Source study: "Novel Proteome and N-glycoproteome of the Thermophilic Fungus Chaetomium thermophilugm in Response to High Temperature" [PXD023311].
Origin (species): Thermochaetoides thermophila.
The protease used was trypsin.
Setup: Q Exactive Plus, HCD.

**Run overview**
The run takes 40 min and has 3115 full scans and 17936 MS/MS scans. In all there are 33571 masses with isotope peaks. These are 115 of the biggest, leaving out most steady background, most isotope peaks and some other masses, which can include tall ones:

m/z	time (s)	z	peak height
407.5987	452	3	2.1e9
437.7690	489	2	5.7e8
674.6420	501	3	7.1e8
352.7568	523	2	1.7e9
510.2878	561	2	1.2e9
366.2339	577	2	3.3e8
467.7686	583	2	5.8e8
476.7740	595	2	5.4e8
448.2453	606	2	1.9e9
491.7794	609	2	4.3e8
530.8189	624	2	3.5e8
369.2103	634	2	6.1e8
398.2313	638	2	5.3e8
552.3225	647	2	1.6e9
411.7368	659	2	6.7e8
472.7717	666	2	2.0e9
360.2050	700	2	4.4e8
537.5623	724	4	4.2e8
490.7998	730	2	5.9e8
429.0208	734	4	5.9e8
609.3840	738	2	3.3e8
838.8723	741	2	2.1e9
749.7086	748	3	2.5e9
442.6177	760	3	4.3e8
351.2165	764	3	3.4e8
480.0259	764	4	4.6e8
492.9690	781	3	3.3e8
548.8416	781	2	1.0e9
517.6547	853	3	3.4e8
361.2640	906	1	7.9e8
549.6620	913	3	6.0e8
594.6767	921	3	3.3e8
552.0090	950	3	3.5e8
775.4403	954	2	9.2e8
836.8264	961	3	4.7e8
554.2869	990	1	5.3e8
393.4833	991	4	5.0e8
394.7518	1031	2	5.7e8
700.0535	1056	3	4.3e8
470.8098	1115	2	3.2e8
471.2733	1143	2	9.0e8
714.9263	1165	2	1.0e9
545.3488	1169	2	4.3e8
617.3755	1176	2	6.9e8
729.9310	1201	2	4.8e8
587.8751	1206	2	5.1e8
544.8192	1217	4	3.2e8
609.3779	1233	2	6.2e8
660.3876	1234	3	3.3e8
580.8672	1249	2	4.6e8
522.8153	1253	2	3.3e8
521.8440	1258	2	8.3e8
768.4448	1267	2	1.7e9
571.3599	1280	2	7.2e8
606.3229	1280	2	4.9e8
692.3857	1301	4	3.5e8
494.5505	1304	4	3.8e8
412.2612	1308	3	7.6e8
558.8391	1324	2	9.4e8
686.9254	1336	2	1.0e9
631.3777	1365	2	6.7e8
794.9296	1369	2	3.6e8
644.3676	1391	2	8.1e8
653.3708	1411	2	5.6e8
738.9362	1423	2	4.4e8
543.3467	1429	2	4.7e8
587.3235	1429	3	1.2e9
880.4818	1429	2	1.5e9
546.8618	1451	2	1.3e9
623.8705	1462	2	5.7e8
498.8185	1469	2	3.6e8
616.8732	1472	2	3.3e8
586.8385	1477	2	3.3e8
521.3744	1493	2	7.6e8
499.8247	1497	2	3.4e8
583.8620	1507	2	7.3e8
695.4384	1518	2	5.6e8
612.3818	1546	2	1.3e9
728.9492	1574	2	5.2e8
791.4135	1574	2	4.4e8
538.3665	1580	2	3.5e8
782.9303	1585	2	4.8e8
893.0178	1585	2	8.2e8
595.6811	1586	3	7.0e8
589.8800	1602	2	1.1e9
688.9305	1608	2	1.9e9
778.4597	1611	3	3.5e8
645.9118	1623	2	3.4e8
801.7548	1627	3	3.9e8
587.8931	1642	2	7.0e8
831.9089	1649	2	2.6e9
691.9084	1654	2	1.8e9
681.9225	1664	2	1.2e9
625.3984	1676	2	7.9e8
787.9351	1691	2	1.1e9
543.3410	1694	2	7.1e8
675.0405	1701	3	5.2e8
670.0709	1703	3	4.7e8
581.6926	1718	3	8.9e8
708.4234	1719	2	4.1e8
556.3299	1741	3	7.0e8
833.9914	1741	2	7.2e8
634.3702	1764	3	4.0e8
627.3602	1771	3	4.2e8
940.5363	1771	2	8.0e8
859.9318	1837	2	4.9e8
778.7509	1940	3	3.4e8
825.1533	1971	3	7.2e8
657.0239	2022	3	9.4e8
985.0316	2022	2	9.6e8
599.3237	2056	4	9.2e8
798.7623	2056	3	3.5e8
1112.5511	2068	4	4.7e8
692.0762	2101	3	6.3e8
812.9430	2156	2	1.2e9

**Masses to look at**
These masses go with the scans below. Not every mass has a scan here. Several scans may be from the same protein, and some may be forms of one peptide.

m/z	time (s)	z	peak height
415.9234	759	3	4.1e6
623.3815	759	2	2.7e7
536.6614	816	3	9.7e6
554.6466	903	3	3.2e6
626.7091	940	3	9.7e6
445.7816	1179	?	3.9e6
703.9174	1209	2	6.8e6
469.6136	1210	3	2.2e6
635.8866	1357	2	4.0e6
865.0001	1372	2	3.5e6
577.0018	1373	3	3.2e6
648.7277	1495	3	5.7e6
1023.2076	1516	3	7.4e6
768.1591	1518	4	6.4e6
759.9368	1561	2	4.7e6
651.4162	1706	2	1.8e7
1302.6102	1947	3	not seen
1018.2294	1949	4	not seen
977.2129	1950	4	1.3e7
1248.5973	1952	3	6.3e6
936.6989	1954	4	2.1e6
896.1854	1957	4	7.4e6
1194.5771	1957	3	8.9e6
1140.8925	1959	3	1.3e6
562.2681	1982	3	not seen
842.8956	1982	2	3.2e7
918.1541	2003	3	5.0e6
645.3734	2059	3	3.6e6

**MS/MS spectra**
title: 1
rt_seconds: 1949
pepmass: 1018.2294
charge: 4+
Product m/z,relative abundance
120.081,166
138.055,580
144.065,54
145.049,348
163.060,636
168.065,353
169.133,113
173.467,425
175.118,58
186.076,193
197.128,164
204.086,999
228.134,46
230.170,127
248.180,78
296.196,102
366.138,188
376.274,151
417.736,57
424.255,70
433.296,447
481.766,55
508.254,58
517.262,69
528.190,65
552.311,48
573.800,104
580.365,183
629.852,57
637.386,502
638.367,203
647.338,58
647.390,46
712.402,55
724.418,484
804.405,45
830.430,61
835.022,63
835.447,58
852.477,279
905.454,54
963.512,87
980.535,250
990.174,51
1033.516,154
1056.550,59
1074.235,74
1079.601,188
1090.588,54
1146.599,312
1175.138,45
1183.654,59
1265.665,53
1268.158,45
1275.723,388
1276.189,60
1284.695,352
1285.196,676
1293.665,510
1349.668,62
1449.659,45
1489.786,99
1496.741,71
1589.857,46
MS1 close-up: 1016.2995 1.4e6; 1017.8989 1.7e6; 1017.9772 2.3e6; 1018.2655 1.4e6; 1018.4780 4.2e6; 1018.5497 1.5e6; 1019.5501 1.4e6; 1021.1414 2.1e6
Peptide call: not identified

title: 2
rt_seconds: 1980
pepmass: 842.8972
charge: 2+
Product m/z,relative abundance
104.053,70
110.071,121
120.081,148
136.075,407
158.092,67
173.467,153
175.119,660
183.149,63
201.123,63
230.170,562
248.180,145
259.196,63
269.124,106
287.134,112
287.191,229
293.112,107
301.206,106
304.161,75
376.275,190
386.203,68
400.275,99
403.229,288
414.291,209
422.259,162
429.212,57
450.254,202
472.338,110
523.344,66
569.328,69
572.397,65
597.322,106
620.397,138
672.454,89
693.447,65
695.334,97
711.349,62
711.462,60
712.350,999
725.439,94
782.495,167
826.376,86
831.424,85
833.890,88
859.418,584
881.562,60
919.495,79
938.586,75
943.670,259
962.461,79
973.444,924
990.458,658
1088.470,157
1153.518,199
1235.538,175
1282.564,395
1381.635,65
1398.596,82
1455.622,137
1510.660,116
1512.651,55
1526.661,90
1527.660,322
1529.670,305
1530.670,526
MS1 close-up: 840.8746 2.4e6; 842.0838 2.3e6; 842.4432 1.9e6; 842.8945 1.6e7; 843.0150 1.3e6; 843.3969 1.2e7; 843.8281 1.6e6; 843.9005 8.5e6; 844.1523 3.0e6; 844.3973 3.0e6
Peptide call: [TMT6plex]-GYFDFMYEVER [high, 99%]
Source protein: Eukaryotic translation initiation factor 3 subunit I (TIF34, G0S9H3, Chaetomium thermophilum)
Labelled peaks: Imm-M = 104.053 | Imm-F = 120.081 | Imm-Y = 136.075 | y1-NH3+ = 158.092 | y1+ = 175.119 | cleaved tag = 230.170 | a1+ = 259.196 | y2-NH3+ = 287.134 | b1+ = 287.191 | YE internal = 293.112 | y2+ = 304.161 | y3-NH3+ = 386.203 | y3+ = 403.229 | a2+ = 422.259 | b2+ = 450.254 | a3+ = 569.328 | b3+ = 597.322 | y5+ = 695.334 | b4+ = 712.350 | y6+ = 826.376 | a5+ = 831.424 | parent-H2O++ = 833.890 | b5+ = 859.418 | a6+ = 962.461 | y7+ = 973.444 | b6+ = 990.458 | y8+ = 1088.470 | b7+ = 1153.518 | y9+ = 1235.538 | b8+ = 1282.564 | b9+ = 1381.635 | y10+ = 1398.596 | b10+ = 1510.660

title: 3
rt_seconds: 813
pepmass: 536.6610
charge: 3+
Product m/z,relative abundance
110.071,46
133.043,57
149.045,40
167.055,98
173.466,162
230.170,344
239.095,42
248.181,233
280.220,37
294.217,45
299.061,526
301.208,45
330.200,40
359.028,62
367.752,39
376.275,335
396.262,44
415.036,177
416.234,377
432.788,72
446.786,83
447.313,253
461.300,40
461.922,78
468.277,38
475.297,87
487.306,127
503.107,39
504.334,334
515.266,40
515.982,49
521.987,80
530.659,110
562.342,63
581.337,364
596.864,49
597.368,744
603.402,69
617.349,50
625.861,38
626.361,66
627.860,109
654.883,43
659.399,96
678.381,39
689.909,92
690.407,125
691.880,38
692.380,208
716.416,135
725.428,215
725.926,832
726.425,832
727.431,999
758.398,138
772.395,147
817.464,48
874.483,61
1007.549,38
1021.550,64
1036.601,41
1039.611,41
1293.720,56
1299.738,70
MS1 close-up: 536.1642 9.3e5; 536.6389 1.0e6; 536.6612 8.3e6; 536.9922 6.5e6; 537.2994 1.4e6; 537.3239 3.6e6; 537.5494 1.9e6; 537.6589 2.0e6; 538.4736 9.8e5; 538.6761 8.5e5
Peptide call: [TMT6plex]-K[TMT6plex]FGTGPDAK[TMT6plex] [high, 99%]
Source protein: Signal peptidase complex catalytic subunit SEC11 (CTHT_0035830, G0S718, Chaetomium thermophilum)
Labelled peaks: cleaved tag = 230.170 | b1++ = 294.217 | y4++ = 330.200 | b2++ = 367.752 | y1+ = 376.275 | b3++ = 396.262 | b4++ = 446.786 | y2+ = 447.313 | b5++ = 475.297 | parent-H2O+++ = 530.659 | y3+ = 562.342 | b7++ = 581.337 | y4+ = 659.399 | y5+ = 716.416 | y6+ = 817.464 | y7+ = 874.483 | y8+ = 1021.550

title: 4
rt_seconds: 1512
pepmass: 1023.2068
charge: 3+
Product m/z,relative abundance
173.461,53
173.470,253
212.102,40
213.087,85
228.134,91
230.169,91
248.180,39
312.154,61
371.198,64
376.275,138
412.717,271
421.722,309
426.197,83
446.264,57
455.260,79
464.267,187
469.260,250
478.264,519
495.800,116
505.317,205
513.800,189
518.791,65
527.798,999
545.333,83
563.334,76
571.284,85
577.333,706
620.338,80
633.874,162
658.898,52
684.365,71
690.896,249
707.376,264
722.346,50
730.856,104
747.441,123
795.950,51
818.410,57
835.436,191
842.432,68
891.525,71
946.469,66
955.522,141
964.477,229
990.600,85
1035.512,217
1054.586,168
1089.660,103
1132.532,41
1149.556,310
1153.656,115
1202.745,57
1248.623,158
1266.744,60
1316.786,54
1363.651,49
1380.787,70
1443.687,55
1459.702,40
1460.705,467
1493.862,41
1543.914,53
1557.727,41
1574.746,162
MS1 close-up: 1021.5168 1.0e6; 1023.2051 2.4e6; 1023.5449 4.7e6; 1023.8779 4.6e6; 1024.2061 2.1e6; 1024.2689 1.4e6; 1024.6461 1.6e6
Peptide call: [TMT6plex]-M[Oxidation]GHLGTIVVLNINPDVNAEQSDEK[TMT6plex] [high, 99%]
Source protein: Eukaryotic translation initiation factor 3 subunit I (TIF34, G0S9H3, Chaetomium thermophilum)
Labelled peaks: NP internal = 212.102 | PD internal = 213.087 | LN internal = 228.134 | cleaved tag = 230.169 | PDV internal = 312.154 | b5++ = 371.198 | y1+ = 376.275 | b6-H2O++ = 412.717 | b6++ = 421.722 | NPDV internal = 426.197 | LNIN internal = 455.260 | b7-H2O++ = 469.260 | b7++ = 478.264 | y2+ = 505.317 | b8-H2O++ = 518.791 | b8++ = 527.798 | b3+ = 571.284 | b9++ = 577.333 | y3+ = 620.338 | b10++ = 633.874 | b4+ = 684.365 | b11++ = 690.896 | y4+ = 707.376 | y11-NH3++ = 722.346 | y11++ = 730.856 | b12++ = 747.441 | b13-NH3++ = 795.950 | y5-NH3+ = 818.410 | y5+ = 835.436 | b6+ = 842.432 | b7-CH4SO+ = 891.525 | y6-H2O+ = 946.469 | b7+ = 955.522 | y6+ = 964.477 | y7+ = 1035.512 | b8+ = 1054.586 | b9-CH4SO+ = 1089.660 | y8-NH3+ = 1132.532 | y8+ = 1149.556 | b9+ = 1153.656 | b10-CH4SO+ = 1202.745 | y9+ = 1248.623 | b10+ = 1266.744 | b11-CH4SO+ = 1316.786 | y10+ = 1363.651 | b11+ = 1380.787 | y11-NH3+ = 1443.687 | y11+ = 1460.705 | b12+ = 1493.862 | b13-CH4SO+ = 1543.914 | y12-NH3+ = 1557.727 | y12+ = 1574.746

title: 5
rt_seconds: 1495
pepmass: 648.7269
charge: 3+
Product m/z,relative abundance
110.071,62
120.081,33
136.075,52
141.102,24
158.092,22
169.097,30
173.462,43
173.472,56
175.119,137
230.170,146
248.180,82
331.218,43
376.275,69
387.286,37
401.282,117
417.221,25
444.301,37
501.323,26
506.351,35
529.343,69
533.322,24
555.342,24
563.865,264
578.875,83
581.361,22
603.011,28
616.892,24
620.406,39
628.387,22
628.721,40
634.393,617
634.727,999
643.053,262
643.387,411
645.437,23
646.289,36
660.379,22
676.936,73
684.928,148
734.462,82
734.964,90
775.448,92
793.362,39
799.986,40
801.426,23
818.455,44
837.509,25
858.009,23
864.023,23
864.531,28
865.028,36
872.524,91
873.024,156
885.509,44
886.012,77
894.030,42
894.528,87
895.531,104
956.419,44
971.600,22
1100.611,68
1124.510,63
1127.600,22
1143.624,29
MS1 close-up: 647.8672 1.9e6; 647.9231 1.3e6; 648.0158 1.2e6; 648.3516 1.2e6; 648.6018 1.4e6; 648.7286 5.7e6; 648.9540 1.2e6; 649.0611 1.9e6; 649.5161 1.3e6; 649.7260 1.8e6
Peptide call: not identified

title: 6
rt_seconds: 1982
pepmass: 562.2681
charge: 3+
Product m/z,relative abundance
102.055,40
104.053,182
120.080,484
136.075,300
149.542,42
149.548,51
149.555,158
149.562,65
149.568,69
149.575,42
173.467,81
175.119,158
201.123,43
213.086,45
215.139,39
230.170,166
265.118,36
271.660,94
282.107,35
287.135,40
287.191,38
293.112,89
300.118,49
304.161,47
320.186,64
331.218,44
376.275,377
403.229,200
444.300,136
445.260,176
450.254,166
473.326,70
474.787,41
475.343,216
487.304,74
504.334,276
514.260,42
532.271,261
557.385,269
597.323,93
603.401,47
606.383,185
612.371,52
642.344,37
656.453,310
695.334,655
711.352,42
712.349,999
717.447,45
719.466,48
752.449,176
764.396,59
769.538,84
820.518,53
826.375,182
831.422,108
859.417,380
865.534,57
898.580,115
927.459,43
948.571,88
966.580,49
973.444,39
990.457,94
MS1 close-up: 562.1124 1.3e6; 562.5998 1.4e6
Same neutral mass as scan 2, in a different charge state and at about the same time. The peaks in common include that scan's b5+, b6+, y1+, y2+, y3+, y5+, y6+ and y7+.
Peptide call: [TMT6plex]-GYFDFMYEVER [high, 99%]
Source protein: Eukaryotic translation initiation factor 3 subunit I (TIF34, G0S9H3, Chaetomium thermophilum)
Labelled peaks: Imm-E = 102.055 | Imm-M = 104.053 | Imm-F = 120.080 | Imm-Y = 136.075 | y1+ = 175.119 | cleaved tag = 230.170 | YE-CO internal = 265.118 | y2-NH3+ = 287.135 | b1+ = 287.191 | YE internal = 293.112 | y2+ = 304.161 | y3+ = 403.229 | b2+ = 450.254 | y4-H2O+ = 514.260 | y4+ = 532.271 | b3+ = 597.323 | y5+ = 695.334 | b4+ = 712.349 | y6+ = 826.375 | a5+ = 831.422 | b5+ = 859.417 | y7+ = 973.444 | b6+ = 990.457
Probable co-eluting peptide: [TMT6plex]-SQPPLLTLMVK[TMT6plex] [z=3] - y1+ = 376.275 | b2+ = 445.260 | y2+ = 475.343 | y3+ = 606.383 | y4+ = 719.466 | b5+ = 752.449 | y5+ = 820.518 | b6+ = 865.534 | b7+ = 966.580

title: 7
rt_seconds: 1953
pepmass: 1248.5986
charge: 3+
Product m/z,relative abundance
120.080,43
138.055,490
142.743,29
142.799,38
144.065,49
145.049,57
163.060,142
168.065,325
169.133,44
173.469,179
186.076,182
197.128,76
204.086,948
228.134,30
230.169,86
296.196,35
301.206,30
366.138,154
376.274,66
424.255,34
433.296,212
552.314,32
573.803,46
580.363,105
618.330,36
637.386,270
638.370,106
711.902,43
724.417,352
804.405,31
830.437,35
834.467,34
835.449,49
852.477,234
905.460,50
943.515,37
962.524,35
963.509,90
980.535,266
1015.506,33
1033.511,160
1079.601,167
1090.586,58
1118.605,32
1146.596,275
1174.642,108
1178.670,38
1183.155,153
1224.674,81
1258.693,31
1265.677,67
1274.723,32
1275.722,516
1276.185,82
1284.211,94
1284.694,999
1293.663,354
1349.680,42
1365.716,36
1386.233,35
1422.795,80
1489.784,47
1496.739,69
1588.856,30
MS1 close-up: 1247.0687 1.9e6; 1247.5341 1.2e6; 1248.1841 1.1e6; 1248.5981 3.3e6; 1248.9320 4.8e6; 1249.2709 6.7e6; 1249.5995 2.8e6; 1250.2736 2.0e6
Peptide call: [TMT6plex]-AN[Glycan:HexNAc2Hex6]WTQLFPVVQQSGFGK[TMT6plex] [fairly high, 90%]
Source protein: Copper acquisition factor BIM1-like domain-containing protein (CTHT_0039950, G0S8Q3, Chaetomium thermophilum)
Labelled peaks: Imm-F = 120.080 | ox HexNAc fragment = 138.055 | ox HexNAc fragment = 144.065 | ox HexNAc-2H2O = 168.065 | PV-CO internal = 169.133 | ox HexNAc-H2O = 186.076 | PV internal = 197.128 | ox HexNAc = 204.086 | VQ internal = 228.134 | cleaved tag = 230.169 | PVV internal = 296.196 | b1+ = 301.206 | ox HexHexNAc = 366.138 | y1+ = 376.274 | PVVQ internal = 424.255 | y2+ = 433.296 | PVVQQ internal = 552.314 | y3+ = 580.363 | y4+ = 637.386 | y10++ = 638.370 | y11++ = 711.902 | y5+ = 724.417 | b5+ = 830.437 | y6-H2O+ = 834.467 | y6-NH3+ = 835.449 | y6+ = 852.477 | b6+ = 943.515 | y7-H2O+ = 962.524 | y7-NH3+ = 963.509 | y7+ = 980.535 | y8+ = 1079.601 | b7+ = 1090.586 | y9+ = 1178.670 | Y0++ = 1183.155 | y10-NH3+ = 1258.693 | y10+ = 1275.722 | Y1++ = 1284.694 | Y2++ = 1386.233 | y11+ = 1422.795

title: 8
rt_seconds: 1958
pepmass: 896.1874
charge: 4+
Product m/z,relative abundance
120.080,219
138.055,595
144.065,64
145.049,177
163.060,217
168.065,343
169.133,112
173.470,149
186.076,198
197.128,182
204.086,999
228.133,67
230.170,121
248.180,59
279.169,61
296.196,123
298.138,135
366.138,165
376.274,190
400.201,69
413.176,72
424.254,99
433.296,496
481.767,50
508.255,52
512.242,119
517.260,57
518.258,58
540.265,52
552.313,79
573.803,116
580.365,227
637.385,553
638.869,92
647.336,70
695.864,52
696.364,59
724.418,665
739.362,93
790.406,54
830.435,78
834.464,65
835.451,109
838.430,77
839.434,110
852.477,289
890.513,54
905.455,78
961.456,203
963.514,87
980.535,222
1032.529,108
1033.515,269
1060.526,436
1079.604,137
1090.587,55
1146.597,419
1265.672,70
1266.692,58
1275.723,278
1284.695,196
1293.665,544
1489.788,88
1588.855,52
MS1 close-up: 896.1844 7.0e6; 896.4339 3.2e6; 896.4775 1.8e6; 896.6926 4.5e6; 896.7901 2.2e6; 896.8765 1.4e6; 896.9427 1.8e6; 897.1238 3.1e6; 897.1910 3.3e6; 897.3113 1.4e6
Peptide call: [TMT6plex]-AN[Glycan:HexNAc2Hex5]WTQLFPVVQQSGFGK[TMT6plex] [fairly high, 90%]
Source protein: Copper acquisition factor BIM1-like domain-containing protein (CTHT_0039950, G0S8Q3, Chaetomium thermophilum)
Labelled peaks: Imm-F = 120.080 | ox HexNAc fragment = 138.055 | ox HexNAc fragment = 144.065 | ox HexNAc-2H2O = 168.065 | PV-CO internal = 169.133 | ox HexNAc-H2O = 186.076 | PV internal = 197.128 | ox HexNAc = 204.086 | VQ internal = 228.133 | cleaved tag = 230.170 | PVV internal = 296.196 | ox HexHexNAc = 366.138 | y1+ = 376.274 | PVVQ internal = 424.254 | y2+ = 433.296 | y7-H2O++ = 481.767 | PVVQQ internal = 552.313 | y3+ = 580.365 | y4+ = 637.385 | y5+ = 724.418 | b5+ = 830.435 | y6-H2O+ = 834.464 | y6-NH3+ = 835.451 | y6+ = 852.477 | y7-NH3+ = 963.514 | y7+ = 980.535 | Y4+++ = 1032.529 | y8+ = 1079.604 | b7+ = 1090.587 | y10+ = 1275.723 | Y1++ = 1284.695

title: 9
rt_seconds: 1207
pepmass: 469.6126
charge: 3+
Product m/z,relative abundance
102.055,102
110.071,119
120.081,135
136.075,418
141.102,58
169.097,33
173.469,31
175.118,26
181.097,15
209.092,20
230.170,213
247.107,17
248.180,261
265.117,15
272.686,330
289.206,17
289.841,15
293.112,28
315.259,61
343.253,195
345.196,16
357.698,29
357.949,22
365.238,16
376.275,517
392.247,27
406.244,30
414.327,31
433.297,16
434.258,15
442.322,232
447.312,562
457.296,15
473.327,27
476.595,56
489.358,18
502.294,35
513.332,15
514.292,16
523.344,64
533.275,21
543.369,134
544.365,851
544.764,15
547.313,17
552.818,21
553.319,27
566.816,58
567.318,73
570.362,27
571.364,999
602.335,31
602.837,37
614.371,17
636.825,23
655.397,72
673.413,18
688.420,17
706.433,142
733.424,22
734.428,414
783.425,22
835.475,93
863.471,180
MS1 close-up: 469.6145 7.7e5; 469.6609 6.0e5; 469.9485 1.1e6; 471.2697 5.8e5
Peptide call: [TMT6plex]-LVEYEPAK[TMT6plex] [fairly high, 95%]
Source protein: Autophagy-related protein 27 (CTHT_0007140, G0RYL7, Chaetomium thermophilum)
Labelled peaks: Imm-E = 102.055 | Imm-Y = 136.075 | PA-CO internal = 141.102 | PA internal = 169.097 | cleaved tag = 230.170 | EY-CO internal = 265.117 | y3++ = 272.686 | EY internal = 293.112 | a1+ = 315.259 | b1+ = 343.253 | y1+ = 376.275 | a2+ = 414.327 | b2+ = 442.322 | y2+ = 447.312 | a3+ = 543.369 | y3+ = 544.365 | b3+ = 571.364 | y4-H2O+ = 655.397 | y4+ = 673.413 | a4+ = 706.433 | b4+ = 734.428 | a5+ = 835.475 | b5+ = 863.471

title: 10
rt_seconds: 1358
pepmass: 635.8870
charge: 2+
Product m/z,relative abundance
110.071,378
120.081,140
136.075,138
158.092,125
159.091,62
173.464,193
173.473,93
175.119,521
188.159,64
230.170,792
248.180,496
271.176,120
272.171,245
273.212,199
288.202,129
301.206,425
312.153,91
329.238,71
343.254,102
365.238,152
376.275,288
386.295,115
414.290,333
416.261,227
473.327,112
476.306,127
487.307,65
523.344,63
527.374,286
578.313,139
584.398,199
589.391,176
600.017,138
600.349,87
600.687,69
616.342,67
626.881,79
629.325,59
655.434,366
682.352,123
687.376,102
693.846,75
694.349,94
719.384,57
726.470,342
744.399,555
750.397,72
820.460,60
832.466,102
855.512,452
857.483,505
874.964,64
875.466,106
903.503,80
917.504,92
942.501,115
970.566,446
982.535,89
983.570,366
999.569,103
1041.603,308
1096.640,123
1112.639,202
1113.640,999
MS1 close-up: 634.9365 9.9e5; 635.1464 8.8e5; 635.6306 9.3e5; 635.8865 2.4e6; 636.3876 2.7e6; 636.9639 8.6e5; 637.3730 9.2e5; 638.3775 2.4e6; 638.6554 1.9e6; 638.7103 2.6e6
Peptide call: [TMT6plex]-ALLGAAEQIR [high, 99%]
Source protein: Karyogamy protein (CTHT_0067470, G0SGT2, Chaetomium thermophilum)
Labelled peaks: y1-NH3+ = 158.092 | y1+ = 175.119 | cleaved tag = 230.170 | y2-NH3+ = 271.176 | a1+ = 273.212 | y2+ = 288.202 | b1+ = 301.206 | a2+ = 386.295 | b2+ = 414.290 | y3+ = 416.261 | b3+ = 527.374 | b4+ = 584.398 | y5+ = 616.342 | parent-H2O++ = 626.881 | b5+ = 655.434 | y6+ = 687.376 | b6+ = 726.470 | y7+ = 744.399 | b7+ = 855.512 | y8+ = 857.483 | y9+ = 970.566 | b8+ = 983.570

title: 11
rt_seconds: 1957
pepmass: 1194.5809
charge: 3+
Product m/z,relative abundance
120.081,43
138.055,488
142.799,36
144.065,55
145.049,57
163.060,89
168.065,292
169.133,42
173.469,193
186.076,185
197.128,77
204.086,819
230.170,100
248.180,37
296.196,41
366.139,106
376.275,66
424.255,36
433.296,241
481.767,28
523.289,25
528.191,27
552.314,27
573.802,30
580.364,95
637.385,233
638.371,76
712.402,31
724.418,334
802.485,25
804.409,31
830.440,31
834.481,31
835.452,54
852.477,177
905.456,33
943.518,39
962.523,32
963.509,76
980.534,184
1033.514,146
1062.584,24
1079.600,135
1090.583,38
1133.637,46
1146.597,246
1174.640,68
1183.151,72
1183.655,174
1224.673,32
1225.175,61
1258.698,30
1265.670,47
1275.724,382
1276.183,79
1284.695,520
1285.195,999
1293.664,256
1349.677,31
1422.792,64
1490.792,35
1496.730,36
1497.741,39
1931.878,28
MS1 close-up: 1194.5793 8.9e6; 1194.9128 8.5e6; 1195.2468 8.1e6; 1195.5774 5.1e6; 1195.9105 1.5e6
Peptide call: [TMT6plex]-ANWTQLFPVVQQSGFGK[TMT6plex] with an N-glycan of about 1216 Da, composition not settled [fairly high, 90%]
Source protein: Copper acquisition factor BIM1-like domain-containing protein (CTHT_0039950, G0S8Q3, Chaetomium thermophilum)
Labelled peaks: Imm-F = 120.081 | ox HexNAc fragment = 138.055 | ox HexNAc fragment = 144.065 | ox HexNAc-2H2O = 168.065 | PV-CO internal = 169.133 | ox HexNAc-H2O = 186.076 | PV internal = 197.128 | ox HexNAc = 204.086 | cleaved tag = 230.170 | PVV internal = 296.196 | ox HexHexNAc = 366.139 | y1+ = 376.275 | PVVQ internal = 424.255 | y2+ = 433.296 | y7-H2O++ = 481.767 | ox Hex2HexNAc = 528.191 | PVVQQ internal = 552.314 | y3+ = 580.364 | y4+ = 637.385 | y10++ = 638.371 | y5+ = 724.418 | b5+ = 830.440 | y6-NH3+ = 835.452 | y6+ = 852.477 | b6+ = 943.518 | y7-H2O+ = 962.523 | y7-NH3+ = 963.509 | y7+ = 980.534 | y8-NH3+ = 1062.584 | y8+ = 1079.600 | b7+ = 1090.583 | Y0++ = 1183.151 | Y0++ isotope = 1183.655 | y10-NH3+ = 1258.698 | y10+ = 1275.724 | Y1++ = 1284.695 | Y1++ isotope = 1285.195 | y11+ = 1422.792

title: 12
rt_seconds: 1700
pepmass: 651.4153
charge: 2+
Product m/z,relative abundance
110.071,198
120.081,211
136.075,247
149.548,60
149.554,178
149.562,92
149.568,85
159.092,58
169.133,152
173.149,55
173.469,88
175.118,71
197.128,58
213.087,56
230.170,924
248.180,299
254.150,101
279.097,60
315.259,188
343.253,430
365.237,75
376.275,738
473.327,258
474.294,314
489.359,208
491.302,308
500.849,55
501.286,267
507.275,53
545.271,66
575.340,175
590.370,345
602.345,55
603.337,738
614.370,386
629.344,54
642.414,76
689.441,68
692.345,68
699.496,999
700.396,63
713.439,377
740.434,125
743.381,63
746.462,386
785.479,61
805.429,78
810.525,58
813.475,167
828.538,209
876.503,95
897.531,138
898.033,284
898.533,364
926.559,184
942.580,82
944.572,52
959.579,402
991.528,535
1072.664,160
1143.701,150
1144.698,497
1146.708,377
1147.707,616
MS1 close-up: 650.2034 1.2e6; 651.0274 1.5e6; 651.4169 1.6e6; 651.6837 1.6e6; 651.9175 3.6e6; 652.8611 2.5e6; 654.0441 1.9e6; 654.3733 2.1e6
Peptide call: [TMT6plex]-LMEPLLK[TMT6plex] [high, 99%]
Source protein: ATPase synthesis protein 25 (CTHT_0035570, G0S6Z3, Chaetomium thermophilum)
Labelled peaks: cleaved tag = 230.170 | a1+ = 315.259 | b1+ = 343.253 | y1+ = 376.275 | b2+ = 474.294 | y2+ = 489.359 | a3+ = 575.340 | b3+ = 603.337 | parent-H2O++ = 642.414 | y4+ = 699.496 | b4+ = 700.396 | a5+ = 785.479 | y5-H2O+ = 810.525 | b5+ = 813.475 | y5+ = 828.538 | b6+ = 926.559 | y6+ = 959.579

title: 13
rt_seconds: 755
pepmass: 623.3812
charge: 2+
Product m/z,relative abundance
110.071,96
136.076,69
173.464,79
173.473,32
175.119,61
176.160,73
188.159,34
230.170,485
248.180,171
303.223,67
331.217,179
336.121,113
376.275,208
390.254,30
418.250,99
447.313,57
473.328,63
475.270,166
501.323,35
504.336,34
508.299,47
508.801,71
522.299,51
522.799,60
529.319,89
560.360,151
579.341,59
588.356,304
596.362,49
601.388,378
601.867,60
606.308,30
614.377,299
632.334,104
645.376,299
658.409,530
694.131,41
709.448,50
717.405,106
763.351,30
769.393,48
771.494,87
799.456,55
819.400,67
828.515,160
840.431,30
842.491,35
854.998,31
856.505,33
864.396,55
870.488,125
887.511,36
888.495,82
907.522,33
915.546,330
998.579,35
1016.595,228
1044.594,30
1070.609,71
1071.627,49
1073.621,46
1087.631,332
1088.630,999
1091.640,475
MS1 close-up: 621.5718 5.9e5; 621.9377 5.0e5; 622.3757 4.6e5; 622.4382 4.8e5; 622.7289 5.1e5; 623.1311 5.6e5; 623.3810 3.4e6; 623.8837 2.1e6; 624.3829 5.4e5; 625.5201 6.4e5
Peptide call: [TMT6plex]-TSGLGPGAK[TMT6plex] [high, 99%]
Source protein: TUG ubiquitin-like domain-containing protein (CTHT_0054180, G0SBN2, Chaetomium thermophilum)
Labelled peaks: cleaved tag = 230.170 | a1+ = 303.223 | b1+ = 331.217 | y1+ = 376.275 | a2+ = 390.254 | b2+ = 418.250 | y2+ = 447.313 | b3+ = 475.270 | y3+ = 504.336 | a4+ = 560.360 | b4+ = 588.356 | y4+ = 601.388 | parent-H2O++ = 614.377 | b5+ = 645.376 | y5+ = 658.409 | y6+ = 771.494 | b7+ = 799.456 | y7+ = 828.515 | a8+ = 842.491 | b8+ = 870.488 | y8+ = 915.546

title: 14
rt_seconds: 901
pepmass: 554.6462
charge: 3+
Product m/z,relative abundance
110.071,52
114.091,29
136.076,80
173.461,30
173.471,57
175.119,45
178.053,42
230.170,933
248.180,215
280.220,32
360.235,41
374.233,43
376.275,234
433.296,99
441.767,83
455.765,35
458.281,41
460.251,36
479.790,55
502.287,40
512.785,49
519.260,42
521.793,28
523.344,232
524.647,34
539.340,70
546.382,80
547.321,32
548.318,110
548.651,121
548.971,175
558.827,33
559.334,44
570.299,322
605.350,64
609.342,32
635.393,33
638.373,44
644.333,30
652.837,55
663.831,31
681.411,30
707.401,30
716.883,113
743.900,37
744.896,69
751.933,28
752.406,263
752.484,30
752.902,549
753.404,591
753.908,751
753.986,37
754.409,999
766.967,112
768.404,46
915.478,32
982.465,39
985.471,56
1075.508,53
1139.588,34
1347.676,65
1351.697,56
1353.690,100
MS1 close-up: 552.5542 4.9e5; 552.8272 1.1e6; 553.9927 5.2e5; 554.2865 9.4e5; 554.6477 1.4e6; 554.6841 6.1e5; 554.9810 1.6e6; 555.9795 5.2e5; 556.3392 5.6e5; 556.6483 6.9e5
Peptide call: [TMT6plex]-K[TMT6plex]C[Carbamidomethyl]YNDFK[TMT6plex] [high, 99%]
Source protein: Vacuolar protein sorting/targeting protein 10 (CTHT_0009300, G0S0A2, Chaetomium thermophilum)
Labelled peaks: Imm-Y = 136.076 | cleaved tag = 230.170 | b2++ = 374.233 | y1+ = 376.275 | b3++ = 455.765 | b4++ = 512.785 | y2+ = 523.344 | parent-NH3+++ = 548.971 | b5++ = 570.299 | y3+ = 638.373 | y4+ = 752.406 | y5+ = 915.478 | y6+ = 1075.508 | b5+ = 1139.588

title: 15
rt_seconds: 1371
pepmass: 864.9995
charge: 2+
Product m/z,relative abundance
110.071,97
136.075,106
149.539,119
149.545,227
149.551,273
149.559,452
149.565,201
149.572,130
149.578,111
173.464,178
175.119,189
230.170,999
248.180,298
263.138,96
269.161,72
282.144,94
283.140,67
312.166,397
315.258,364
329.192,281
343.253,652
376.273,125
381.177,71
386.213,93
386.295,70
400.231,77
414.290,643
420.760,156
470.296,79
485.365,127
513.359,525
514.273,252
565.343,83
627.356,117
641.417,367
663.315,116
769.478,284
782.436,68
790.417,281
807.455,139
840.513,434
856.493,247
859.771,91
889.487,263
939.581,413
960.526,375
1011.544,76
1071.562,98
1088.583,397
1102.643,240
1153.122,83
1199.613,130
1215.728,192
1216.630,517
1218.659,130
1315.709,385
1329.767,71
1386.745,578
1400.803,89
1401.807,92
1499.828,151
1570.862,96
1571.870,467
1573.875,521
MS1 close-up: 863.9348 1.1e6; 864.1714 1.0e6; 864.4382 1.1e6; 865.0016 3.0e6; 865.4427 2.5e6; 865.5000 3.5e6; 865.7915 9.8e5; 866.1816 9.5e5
Peptide call: [TMT6plex]-LAVQQAVYIGGAPGR [high, 99%]
Source protein: Tyrosine--tRNA ligase (CTHT_0059090, G0SD63, Chaetomium thermophilum)
Labelled peaks: Imm-Y = 136.075 | y1+ = 175.119 | cleaved tag = 230.170 | VY internal = 263.138 | GGAP internal = 283.140 | y3-NH3+ = 312.166 | a1+ = 315.258 | y3+ = 329.192 | b1+ = 343.253 | a2+ = 386.295 | y4+ = 400.231 | b2+ = 414.290 | a3+ = 485.365 | b3+ = 513.359 | y6+ = 514.273 | y7+ = 627.356 | b4+ = 641.417 | b5+ = 769.478 | y8+ = 790.417 | b6+ = 840.513 | parent-NH3++ = 856.493 | y9+ = 889.487 | b7+ = 939.581 | y10+ = 960.526 | y11-NH3+ = 1071.562 | y11+ = 1088.583 | b8+ = 1102.643 | y12-NH3+ = 1199.613 | b9+ = 1215.728 | y12+ = 1216.630 | y13+ = 1315.709 | b11+ = 1329.767 | y14+ = 1386.745 | b12+ = 1400.803 | b12+ isotope = 1401.807

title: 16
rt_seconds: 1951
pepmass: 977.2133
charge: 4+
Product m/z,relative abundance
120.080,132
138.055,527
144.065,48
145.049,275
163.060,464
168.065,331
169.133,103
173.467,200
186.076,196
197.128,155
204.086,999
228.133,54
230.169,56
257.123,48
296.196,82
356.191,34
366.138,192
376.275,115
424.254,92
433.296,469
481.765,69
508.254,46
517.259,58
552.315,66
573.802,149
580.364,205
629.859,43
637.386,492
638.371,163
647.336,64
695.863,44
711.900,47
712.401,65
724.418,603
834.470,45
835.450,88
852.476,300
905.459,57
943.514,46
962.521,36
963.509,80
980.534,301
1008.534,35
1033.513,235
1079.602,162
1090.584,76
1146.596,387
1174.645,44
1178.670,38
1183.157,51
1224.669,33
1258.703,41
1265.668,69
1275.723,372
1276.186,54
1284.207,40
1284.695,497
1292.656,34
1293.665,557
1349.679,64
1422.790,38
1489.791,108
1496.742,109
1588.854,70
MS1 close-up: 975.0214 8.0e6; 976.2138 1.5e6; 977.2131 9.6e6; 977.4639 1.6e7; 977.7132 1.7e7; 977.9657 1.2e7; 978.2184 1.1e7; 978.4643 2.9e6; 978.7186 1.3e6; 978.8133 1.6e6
Peptide call: [TMT6plex]-AN[Glycan:HexNAc2Hex7]WTQLFPVVQQSGFGK[TMT6plex] [fairly high, 90%]
Source protein: Copper acquisition factor BIM1-like domain-containing protein (CTHT_0039950, G0S8Q3, Chaetomium thermophilum)
Labelled peaks: Imm-F = 120.080 | ox HexNAc fragment = 138.055 | ox HexNAc fragment = 144.065 | ox HexNAc-2H2O = 168.065 | PV-CO internal = 169.133 | ox HexNAc-H2O = 186.076 | PV internal = 197.128 | ox HexNAc = 204.086 | VQ internal = 228.133 | cleaved tag = 230.169 | QQ internal = 257.123 | PVV internal = 296.196 | VQQ internal = 356.191 | ox HexHexNAc = 366.138 | y1+ = 376.275 | PVVQ internal = 424.254 | y2+ = 433.296 | y7-H2O++ = 481.765 | PVVQQ internal = 552.315 | y3+ = 580.364 | y4+ = 637.386 | y10++ = 638.371 | y11++ = 711.900 | y11++ isotope = 712.401 | y5+ = 724.418 | y6-H2O+ = 834.470 | y6-NH3+ = 835.450 | y6+ = 852.476 | b6+ = 943.514 | y7-H2O+ = 962.521 | y7-NH3+ = 963.509 | y7+ = 980.534 | y8+ = 1079.602 | b7+ = 1090.584 | y9+ = 1178.670 | Y0++ = 1183.157 | y10-NH3+ = 1258.703 | y10+ = 1275.723 | Y1++ = 1284.695 | y11+ = 1422.790

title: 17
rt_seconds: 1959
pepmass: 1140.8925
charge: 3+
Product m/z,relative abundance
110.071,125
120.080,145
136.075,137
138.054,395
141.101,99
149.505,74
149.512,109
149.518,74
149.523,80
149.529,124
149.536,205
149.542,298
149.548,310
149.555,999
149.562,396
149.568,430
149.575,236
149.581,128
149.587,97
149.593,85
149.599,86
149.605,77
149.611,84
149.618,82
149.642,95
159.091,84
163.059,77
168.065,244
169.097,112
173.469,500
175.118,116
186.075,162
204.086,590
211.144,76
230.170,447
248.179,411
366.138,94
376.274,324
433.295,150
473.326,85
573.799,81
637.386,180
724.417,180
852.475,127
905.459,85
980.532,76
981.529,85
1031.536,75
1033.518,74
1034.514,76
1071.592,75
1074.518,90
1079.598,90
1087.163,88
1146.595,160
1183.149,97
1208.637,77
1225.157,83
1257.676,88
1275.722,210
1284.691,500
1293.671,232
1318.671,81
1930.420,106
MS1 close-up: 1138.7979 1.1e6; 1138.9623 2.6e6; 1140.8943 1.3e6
Peptide call: [TMT6plex]-AN[Glycan:HexNAc2Hex4]WTQLFPVVQQSGFGK[TMT6plex] with an M+1 precursor [fairly high, 90%]
Source protein: Copper acquisition factor BIM1-like domain-containing protein (CTHT_0039950, G0S8Q3, Chaetomium thermophilum)
Labelled peaks: Imm-F = 120.080 | ox HexNAc fragment = 138.054 | Imm-W = 159.091 | ox HexNAc-2H2O = 168.065 | ox HexNAc-H2O = 186.075 | ox HexNAc = 204.086 | cleaved tag = 230.170 | ox HexHexNAc = 366.138 | y1+ = 376.274 | y2+ = 433.295 | y4+ = 637.386 | y5+ = 724.417 | y6+ = 852.475 | y7+ = 980.532 | y7+ isotope = 981.529 | y8+ = 1079.598 | Y0++ = 1183.149 | y10+ = 1275.722 | Y1++ = 1284.691

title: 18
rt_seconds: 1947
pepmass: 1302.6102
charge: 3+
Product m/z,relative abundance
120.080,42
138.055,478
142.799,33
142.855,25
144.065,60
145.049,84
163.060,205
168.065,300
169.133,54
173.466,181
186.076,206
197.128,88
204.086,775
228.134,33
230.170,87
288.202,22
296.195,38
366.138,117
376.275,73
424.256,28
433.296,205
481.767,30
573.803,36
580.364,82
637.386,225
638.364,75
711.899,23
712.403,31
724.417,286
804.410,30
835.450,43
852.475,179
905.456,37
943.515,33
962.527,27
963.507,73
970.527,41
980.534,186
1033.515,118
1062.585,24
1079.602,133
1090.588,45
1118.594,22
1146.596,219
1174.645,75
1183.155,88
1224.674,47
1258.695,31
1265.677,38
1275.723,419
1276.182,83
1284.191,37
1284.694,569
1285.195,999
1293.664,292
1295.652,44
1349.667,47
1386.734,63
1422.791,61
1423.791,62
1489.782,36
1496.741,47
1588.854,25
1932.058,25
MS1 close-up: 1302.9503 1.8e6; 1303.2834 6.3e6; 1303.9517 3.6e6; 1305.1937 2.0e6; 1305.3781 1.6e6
Peptide call: [TMT6plex]-AN[Glycan:HexNAc2Hex7]WTQLFPVVQQSGFGK[TMT6plex] [fairly high, 90%]
Source protein: Copper acquisition factor BIM1-like domain-containing protein (CTHT_0039950, G0S8Q3, Chaetomium thermophilum)
Labelled peaks: Imm-F = 120.080 | ox HexNAc fragment = 138.055 | ox HexNAc fragment = 144.065 | ox HexNAc-2H2O = 168.065 | PV-CO internal = 169.133 | ox HexNAc-H2O = 186.076 | PV internal = 197.128 | ox HexNAc = 204.086 | VQ internal = 228.134 | cleaved tag = 230.170 | PVV internal = 296.195 | ox HexHexNAc = 366.138 | y1+ = 376.275 | PVVQ internal = 424.256 | y2+ = 433.296 | y7-H2O++ = 481.767 | y3+ = 580.364 | y4+ = 637.386 | y10++ = 638.364 | y11++ = 711.899 | y11++ isotope = 712.403 | y5+ = 724.417 | y6-NH3+ = 835.450 | y6+ = 852.475 | b6+ = 943.515 | y7-H2O+ = 962.527 | y7-NH3+ = 963.507 | y7+ = 980.534 | y8-NH3+ = 1062.585 | y8+ = 1079.602 | b7+ = 1090.588 | Y0++ = 1183.155 | y10-NH3+ = 1258.695 | y10+ = 1275.723 | Y1++ = 1284.694 | Y1++ isotope = 1285.195 | y11+ = 1422.791 | y11+ isotope = 1423.791

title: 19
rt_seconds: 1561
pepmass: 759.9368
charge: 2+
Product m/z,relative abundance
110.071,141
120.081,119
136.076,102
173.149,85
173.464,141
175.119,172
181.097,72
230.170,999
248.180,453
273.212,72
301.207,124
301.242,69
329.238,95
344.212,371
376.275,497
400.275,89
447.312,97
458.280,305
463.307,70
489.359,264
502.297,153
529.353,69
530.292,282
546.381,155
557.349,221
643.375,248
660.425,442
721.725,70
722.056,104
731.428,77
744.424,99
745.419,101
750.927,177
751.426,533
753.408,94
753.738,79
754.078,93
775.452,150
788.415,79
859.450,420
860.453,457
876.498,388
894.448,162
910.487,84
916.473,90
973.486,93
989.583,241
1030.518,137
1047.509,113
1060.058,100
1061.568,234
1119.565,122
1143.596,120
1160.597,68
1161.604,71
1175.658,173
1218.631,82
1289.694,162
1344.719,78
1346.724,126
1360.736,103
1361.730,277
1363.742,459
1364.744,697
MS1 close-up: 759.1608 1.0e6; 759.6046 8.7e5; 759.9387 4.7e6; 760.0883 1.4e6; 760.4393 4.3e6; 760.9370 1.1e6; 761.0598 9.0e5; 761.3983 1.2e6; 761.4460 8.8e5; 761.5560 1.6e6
Peptide call: [TMT6plex]-NWLTDNGLK[TMT6plex] [high, 99%]
Source protein: Phosphoribosylaminoimidazole-succinocarboxamide synthase (CTHT_0064510, G0SEP7, Chaetomium thermophilum)
Labelled peaks: cleaved tag = 230.170 | b1+ = 344.212 | y1+ = 376.275 | y2+ = 489.359 | a2+ = 502.297 | y3-NH3+ = 529.353 | b2+ = 530.292 | y3+ = 546.381 | b3+ = 643.375 | y4+ = 660.425 | b4+ = 744.424 | parent-H2O++ = 750.927 | parent-NH3++ = 751.426 | y5+ = 775.452 | b5+ = 859.450 | b5+ isotope = 860.453 | y6+ = 876.498 | b6+ = 973.486 | y7+ = 989.583 | b7+ = 1030.518 | b8+ = 1143.596 | y8+ = 1175.658
Probable co-eluting peptide: [TMT6plex]-AVC[Carbamidomethyl]VEAGMIALR [z=2] - y1+ = 175.119 | b2+ = 400.275 | b5+ = 788.415 | b7+ = 916.473 | b8+ = 1047.509 | y10+ = 1119.565 | b9+ = 1160.597 | y11+ = 1218.631 | b11+ = 1344.719

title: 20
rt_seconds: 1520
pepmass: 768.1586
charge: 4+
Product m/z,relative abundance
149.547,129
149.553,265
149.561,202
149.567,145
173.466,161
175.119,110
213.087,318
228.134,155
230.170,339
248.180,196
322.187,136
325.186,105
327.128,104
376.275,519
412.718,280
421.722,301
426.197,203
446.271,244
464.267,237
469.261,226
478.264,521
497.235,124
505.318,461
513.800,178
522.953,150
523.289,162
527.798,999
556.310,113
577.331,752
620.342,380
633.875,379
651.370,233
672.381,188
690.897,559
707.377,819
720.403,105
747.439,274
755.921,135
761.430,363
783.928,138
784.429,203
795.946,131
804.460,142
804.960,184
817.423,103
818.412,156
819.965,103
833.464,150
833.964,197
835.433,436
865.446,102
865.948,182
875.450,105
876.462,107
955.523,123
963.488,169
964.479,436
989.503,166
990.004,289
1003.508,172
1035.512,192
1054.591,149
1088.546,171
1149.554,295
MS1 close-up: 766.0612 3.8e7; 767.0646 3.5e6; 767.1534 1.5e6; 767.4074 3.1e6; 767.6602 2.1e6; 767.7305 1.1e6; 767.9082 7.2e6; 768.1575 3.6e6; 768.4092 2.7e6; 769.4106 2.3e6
Peptide call: [TMT6plex]-M[Oxidation]GHLGTIVVLNINPDVNAEQSDEK[TMT6plex] with an M+2 precursor [high, 98%]
Source protein: Eukaryotic translation initiation factor 3 subunit I (TIF34, G0S9H3, Chaetomium thermophilum)
Labelled peaks: PD internal = 213.087 | LN internal = 228.134 | cleaved tag = 230.170 | INP internal = 325.186 | NPD internal = 327.128 | y1+ = 376.275 | b6-H2O++ = 412.718 | b6++ = 421.722 | NPDV internal = 426.197 | b7-H2O++ = 469.261 | b7++ = 478.264 | PDVNA internal = 497.235 | y2+ = 505.318 | b8++ = 527.798 | b9++ = 577.331 | y3+ = 620.342 | b10++ = 633.875 | b11++ = 690.897 | y4+ = 707.377 | b12++ = 747.439 | b13-NH3++ = 795.946 | b13++ = 804.460 | b13++ isotope = 804.960 | y5-H2O+ = 817.423 | y5-NH3+ = 818.412 | y5+ = 835.433 | b7+ = 955.523 | y6+ = 964.479 | y7+ = 1035.512 | b8+ = 1054.591 | y8+ = 1149.554

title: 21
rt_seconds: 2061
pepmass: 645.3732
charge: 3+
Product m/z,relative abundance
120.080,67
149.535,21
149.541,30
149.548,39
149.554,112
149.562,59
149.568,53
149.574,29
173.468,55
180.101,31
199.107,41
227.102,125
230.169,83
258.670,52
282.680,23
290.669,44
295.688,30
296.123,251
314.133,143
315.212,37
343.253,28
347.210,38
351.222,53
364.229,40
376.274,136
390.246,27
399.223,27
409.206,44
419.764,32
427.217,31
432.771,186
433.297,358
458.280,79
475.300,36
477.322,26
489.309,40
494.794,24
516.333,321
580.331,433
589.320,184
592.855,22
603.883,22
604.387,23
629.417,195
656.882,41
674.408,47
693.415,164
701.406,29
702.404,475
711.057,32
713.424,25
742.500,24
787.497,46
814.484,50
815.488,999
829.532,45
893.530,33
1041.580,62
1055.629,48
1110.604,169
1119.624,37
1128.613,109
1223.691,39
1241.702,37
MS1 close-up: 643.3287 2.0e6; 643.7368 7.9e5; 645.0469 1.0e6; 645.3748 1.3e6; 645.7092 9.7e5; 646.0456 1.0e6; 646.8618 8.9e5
Peptide call: [TMT6plex]-IDMILPESLIM[Oxidation]GK[TMT6plex] [high, 99%]
Source protein: Tyrosine--tRNA ligase (CTHT_0059090, G0SD63, Chaetomium thermophilum)
Labelled peaks: PE-CO internal = 199.107 | PE internal = 227.102 | cleaved tag = 230.169 | y3-CH4SO++ = 258.670 | y3++ = 290.669 | PES-H2O internal = 296.123 | PES internal = 314.133 | y4-CH4SO++ = 315.212 | b1+ = 343.253 | y4++ = 347.210 | y1+ = 376.274 | LPES internal = 427.217 | y2+ = 433.297 | b2+ = 458.280 | y3-CH4SO+ = 516.333 | y3+ = 580.331 | b3+ = 589.320 | y4-CH4SO+ = 629.417 | a4+ = 674.408 | y4+ = 693.415 | b4+ = 702.404 | y5-CH4SO+ = 742.500 | a5+ = 787.497 | b5+ = 815.488 | y6-CH4SO+ = 829.532 | y6+ = 893.530 | b7+ = 1041.580 | y8-CH4SO+ = 1055.629 | b8-H2O+ = 1110.604 | y8+ = 1119.624 | b8+ = 1128.613 | b9-H2O+ = 1223.691 | b9+ = 1241.702

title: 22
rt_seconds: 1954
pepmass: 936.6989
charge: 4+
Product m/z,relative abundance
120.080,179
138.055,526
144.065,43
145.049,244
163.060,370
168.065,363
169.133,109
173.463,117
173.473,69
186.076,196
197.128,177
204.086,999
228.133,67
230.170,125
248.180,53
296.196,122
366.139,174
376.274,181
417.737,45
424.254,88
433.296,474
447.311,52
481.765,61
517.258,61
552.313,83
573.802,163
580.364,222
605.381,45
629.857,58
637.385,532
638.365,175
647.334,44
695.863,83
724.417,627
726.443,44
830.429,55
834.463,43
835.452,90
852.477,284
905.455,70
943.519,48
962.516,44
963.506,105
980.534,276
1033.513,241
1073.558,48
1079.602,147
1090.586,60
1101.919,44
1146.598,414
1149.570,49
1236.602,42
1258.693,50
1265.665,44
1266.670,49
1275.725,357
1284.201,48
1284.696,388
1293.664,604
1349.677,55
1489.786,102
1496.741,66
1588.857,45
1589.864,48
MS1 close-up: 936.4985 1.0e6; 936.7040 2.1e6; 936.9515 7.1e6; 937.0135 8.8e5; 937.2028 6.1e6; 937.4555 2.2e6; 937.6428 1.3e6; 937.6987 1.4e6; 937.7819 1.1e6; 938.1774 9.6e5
Peptide call: no reliable match

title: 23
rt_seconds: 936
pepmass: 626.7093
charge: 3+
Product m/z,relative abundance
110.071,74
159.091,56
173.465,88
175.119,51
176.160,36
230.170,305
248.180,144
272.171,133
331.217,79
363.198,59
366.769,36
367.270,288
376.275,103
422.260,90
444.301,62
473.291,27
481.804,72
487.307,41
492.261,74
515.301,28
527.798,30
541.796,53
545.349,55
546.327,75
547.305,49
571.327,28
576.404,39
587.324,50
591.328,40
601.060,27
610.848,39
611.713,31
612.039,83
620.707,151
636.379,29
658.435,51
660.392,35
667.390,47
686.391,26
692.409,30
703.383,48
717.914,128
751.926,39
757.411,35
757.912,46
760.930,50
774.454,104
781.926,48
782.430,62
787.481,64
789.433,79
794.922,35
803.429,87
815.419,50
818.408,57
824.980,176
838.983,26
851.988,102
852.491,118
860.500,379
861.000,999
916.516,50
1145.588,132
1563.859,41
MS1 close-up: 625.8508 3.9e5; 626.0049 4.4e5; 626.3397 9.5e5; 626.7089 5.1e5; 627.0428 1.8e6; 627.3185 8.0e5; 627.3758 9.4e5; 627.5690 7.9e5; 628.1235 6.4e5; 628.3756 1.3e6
Peptide call: [TMT6plex]-TITIEENDK[TMT6plex]K[TMT6plex] [high, 99%]
Source protein: TUG ubiquitin-like domain-containing protein (CTHT_0054180, G0SBN2, Chaetomium thermophilum)
Labelled peaks: cleaved tag = 230.170 | b1+ = 331.217 | y2++ = 367.270 | y1+ = 376.275 | b2+ = 444.301 | y4-NH3++ = 473.291 | y4++ = 481.804 | b3+ = 545.349 | y5++ = 546.327 | y6++ = 610.848 | parent-H2O+++ = 620.707 | b4+ = 658.435 | y7++ = 667.390 | y8++ = 717.914 | b9++ = 751.926 | y9++ = 774.454 | b5+ = 787.481 | b6+ = 916.516 | b8+ = 1145.588

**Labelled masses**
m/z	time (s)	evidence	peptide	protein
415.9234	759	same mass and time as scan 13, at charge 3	[TMT6plex]-TSGLGPGAK[TMT6plex]	TUG ubiquitin-like domain-containing protein (G0SBN2)
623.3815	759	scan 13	[TMT6plex]-TSGLGPGAK[TMT6plex]	TUG ubiquitin-like domain-containing protein (G0SBN2)
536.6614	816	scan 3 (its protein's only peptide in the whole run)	[TMT6plex]-K[TMT6plex]FGTGPDAK[TMT6plex]	Signal peptidase complex catalytic subunit SEC11 (G0S718) (rests on one peptide)
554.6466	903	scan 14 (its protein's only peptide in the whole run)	[TMT6plex]-K[TMT6plex]C[Carbamidomethyl]YNDFK[TMT6plex]	Vacuolar protein sorting/targeting protein 10 (G0S0A2) (rests on one peptide)
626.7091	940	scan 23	[TMT6plex]-TITIEENDK[TMT6plex]K[TMT6plex]	TUG ubiquitin-like domain-containing protein (G0SBN2)
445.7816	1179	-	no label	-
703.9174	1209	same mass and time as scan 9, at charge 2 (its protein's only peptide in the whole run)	[TMT6plex]-LVEYEPAK[TMT6plex]	Autophagy-related protein 27 (G0RYL7) (rests on one peptide)
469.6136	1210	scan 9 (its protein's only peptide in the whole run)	[TMT6plex]-LVEYEPAK[TMT6plex]	Autophagy-related protein 27 (G0RYL7) (rests on one peptide)
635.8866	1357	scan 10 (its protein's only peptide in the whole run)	[TMT6plex]-ALLGAAEQIR	Karyogamy protein (G0SGT2) (rests on one peptide)
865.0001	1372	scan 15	[TMT6plex]-LAVQQAVYIGGAPGR	Tyrosine--tRNA ligase (G0SD63)
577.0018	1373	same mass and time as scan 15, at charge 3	[TMT6plex]-LAVQQAVYIGGAPGR	Tyrosine--tRNA ligase (G0SD63)
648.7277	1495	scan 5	no label	-
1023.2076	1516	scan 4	[TMT6plex]-M[Oxidation]GHLGTIVVLNINPDVNAEQSDEK[TMT6plex]	TIF34
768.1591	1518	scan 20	[TMT6plex]-M[Oxidation]GHLGTIVVLNINPDVNAEQSDEK[TMT6plex] with an M+2 precursor	TIF34
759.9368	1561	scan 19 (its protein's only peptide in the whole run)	[TMT6plex]-NWLTDNGLK[TMT6plex]	Phosphoribosylaminoimidazole-succinocarboxamide synthase (G0SEP7) (rests on one peptide)
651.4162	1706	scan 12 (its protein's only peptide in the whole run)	[TMT6plex]-LMEPLLK[TMT6plex]	ATPase synthesis protein 25 (G0S6Z3) (rests on one peptide)
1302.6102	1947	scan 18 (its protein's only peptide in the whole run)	[TMT6plex]-AN[Glycan:HexNAc2Hex7]WTQLFPVVQQSGFGK[TMT6plex]	Copper acquisition factor BIM1-like domain-containing protein (G0S8Q3) (rests on one peptide)
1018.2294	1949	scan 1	no label	-
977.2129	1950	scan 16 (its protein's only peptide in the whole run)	[TMT6plex]-AN[Glycan:HexNAc2Hex7]WTQLFPVVQQSGFGK[TMT6plex]	Copper acquisition factor BIM1-like domain-containing protein (G0S8Q3) (rests on one peptide)
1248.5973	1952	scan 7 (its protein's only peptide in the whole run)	[TMT6plex]-AN[Glycan:HexNAc2Hex6]WTQLFPVVQQSGFGK[TMT6plex]	Copper acquisition factor BIM1-like domain-containing protein (G0S8Q3) (rests on one peptide)
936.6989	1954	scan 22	no label	-
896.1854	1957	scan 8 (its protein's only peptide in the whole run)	[TMT6plex]-AN[Glycan:HexNAc2Hex5]WTQLFPVVQQSGFGK[TMT6plex]	Copper acquisition factor BIM1-like domain-containing protein (G0S8Q3) (rests on one peptide)
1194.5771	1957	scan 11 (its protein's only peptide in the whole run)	[TMT6plex]-ANWTQLFPVVQQSGFGK[TMT6plex] plus an N-glycan near 1216 Da; its composition is open	Copper acquisition factor BIM1-like domain-containing protein (G0S8Q3) (rests on one peptide)
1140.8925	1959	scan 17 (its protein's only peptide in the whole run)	[TMT6plex]-AN[Glycan:HexNAc2Hex4]WTQLFPVVQQSGFGK[TMT6plex] with an M+1 precursor	Copper acquisition factor BIM1-like domain-containing protein (G0S8Q3) (rests on one peptide)
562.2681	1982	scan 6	[TMT6plex]-GYFDFMYEVER	TIF34
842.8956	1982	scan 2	[TMT6plex]-GYFDFMYEVER	TIF34
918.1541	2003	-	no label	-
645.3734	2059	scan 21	[TMT6plex]-IDMILPESLIM[Oxidation]GK[TMT6plex]	Tyrosine--tRNA ligase (G0SD63)

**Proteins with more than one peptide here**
- Scans 2, 4, 6 and 20: 2 peptides of Eukaryotic translation initiation factor 3 subunit I (TIF34, G0S9H3, Chaetomium thermophilum). These scans cover residues 116-139 and 320-330 of its 354 residues.
- Scans 13 and 23: 2 peptides of TUG ubiquitin-like domain-containing protein (CTHT_0054180, G0SBN2, Chaetomium thermophilum). These scans cover residues 60-68 and 362-371 of its 474 residues.
- Scans 15 and 21: 2 peptides of Tyrosine--tRNA ligase (CTHT_0059090, G0SD63, Chaetomium thermophilum). These scans cover residues 449-461 and 482-496 of its 648 residues.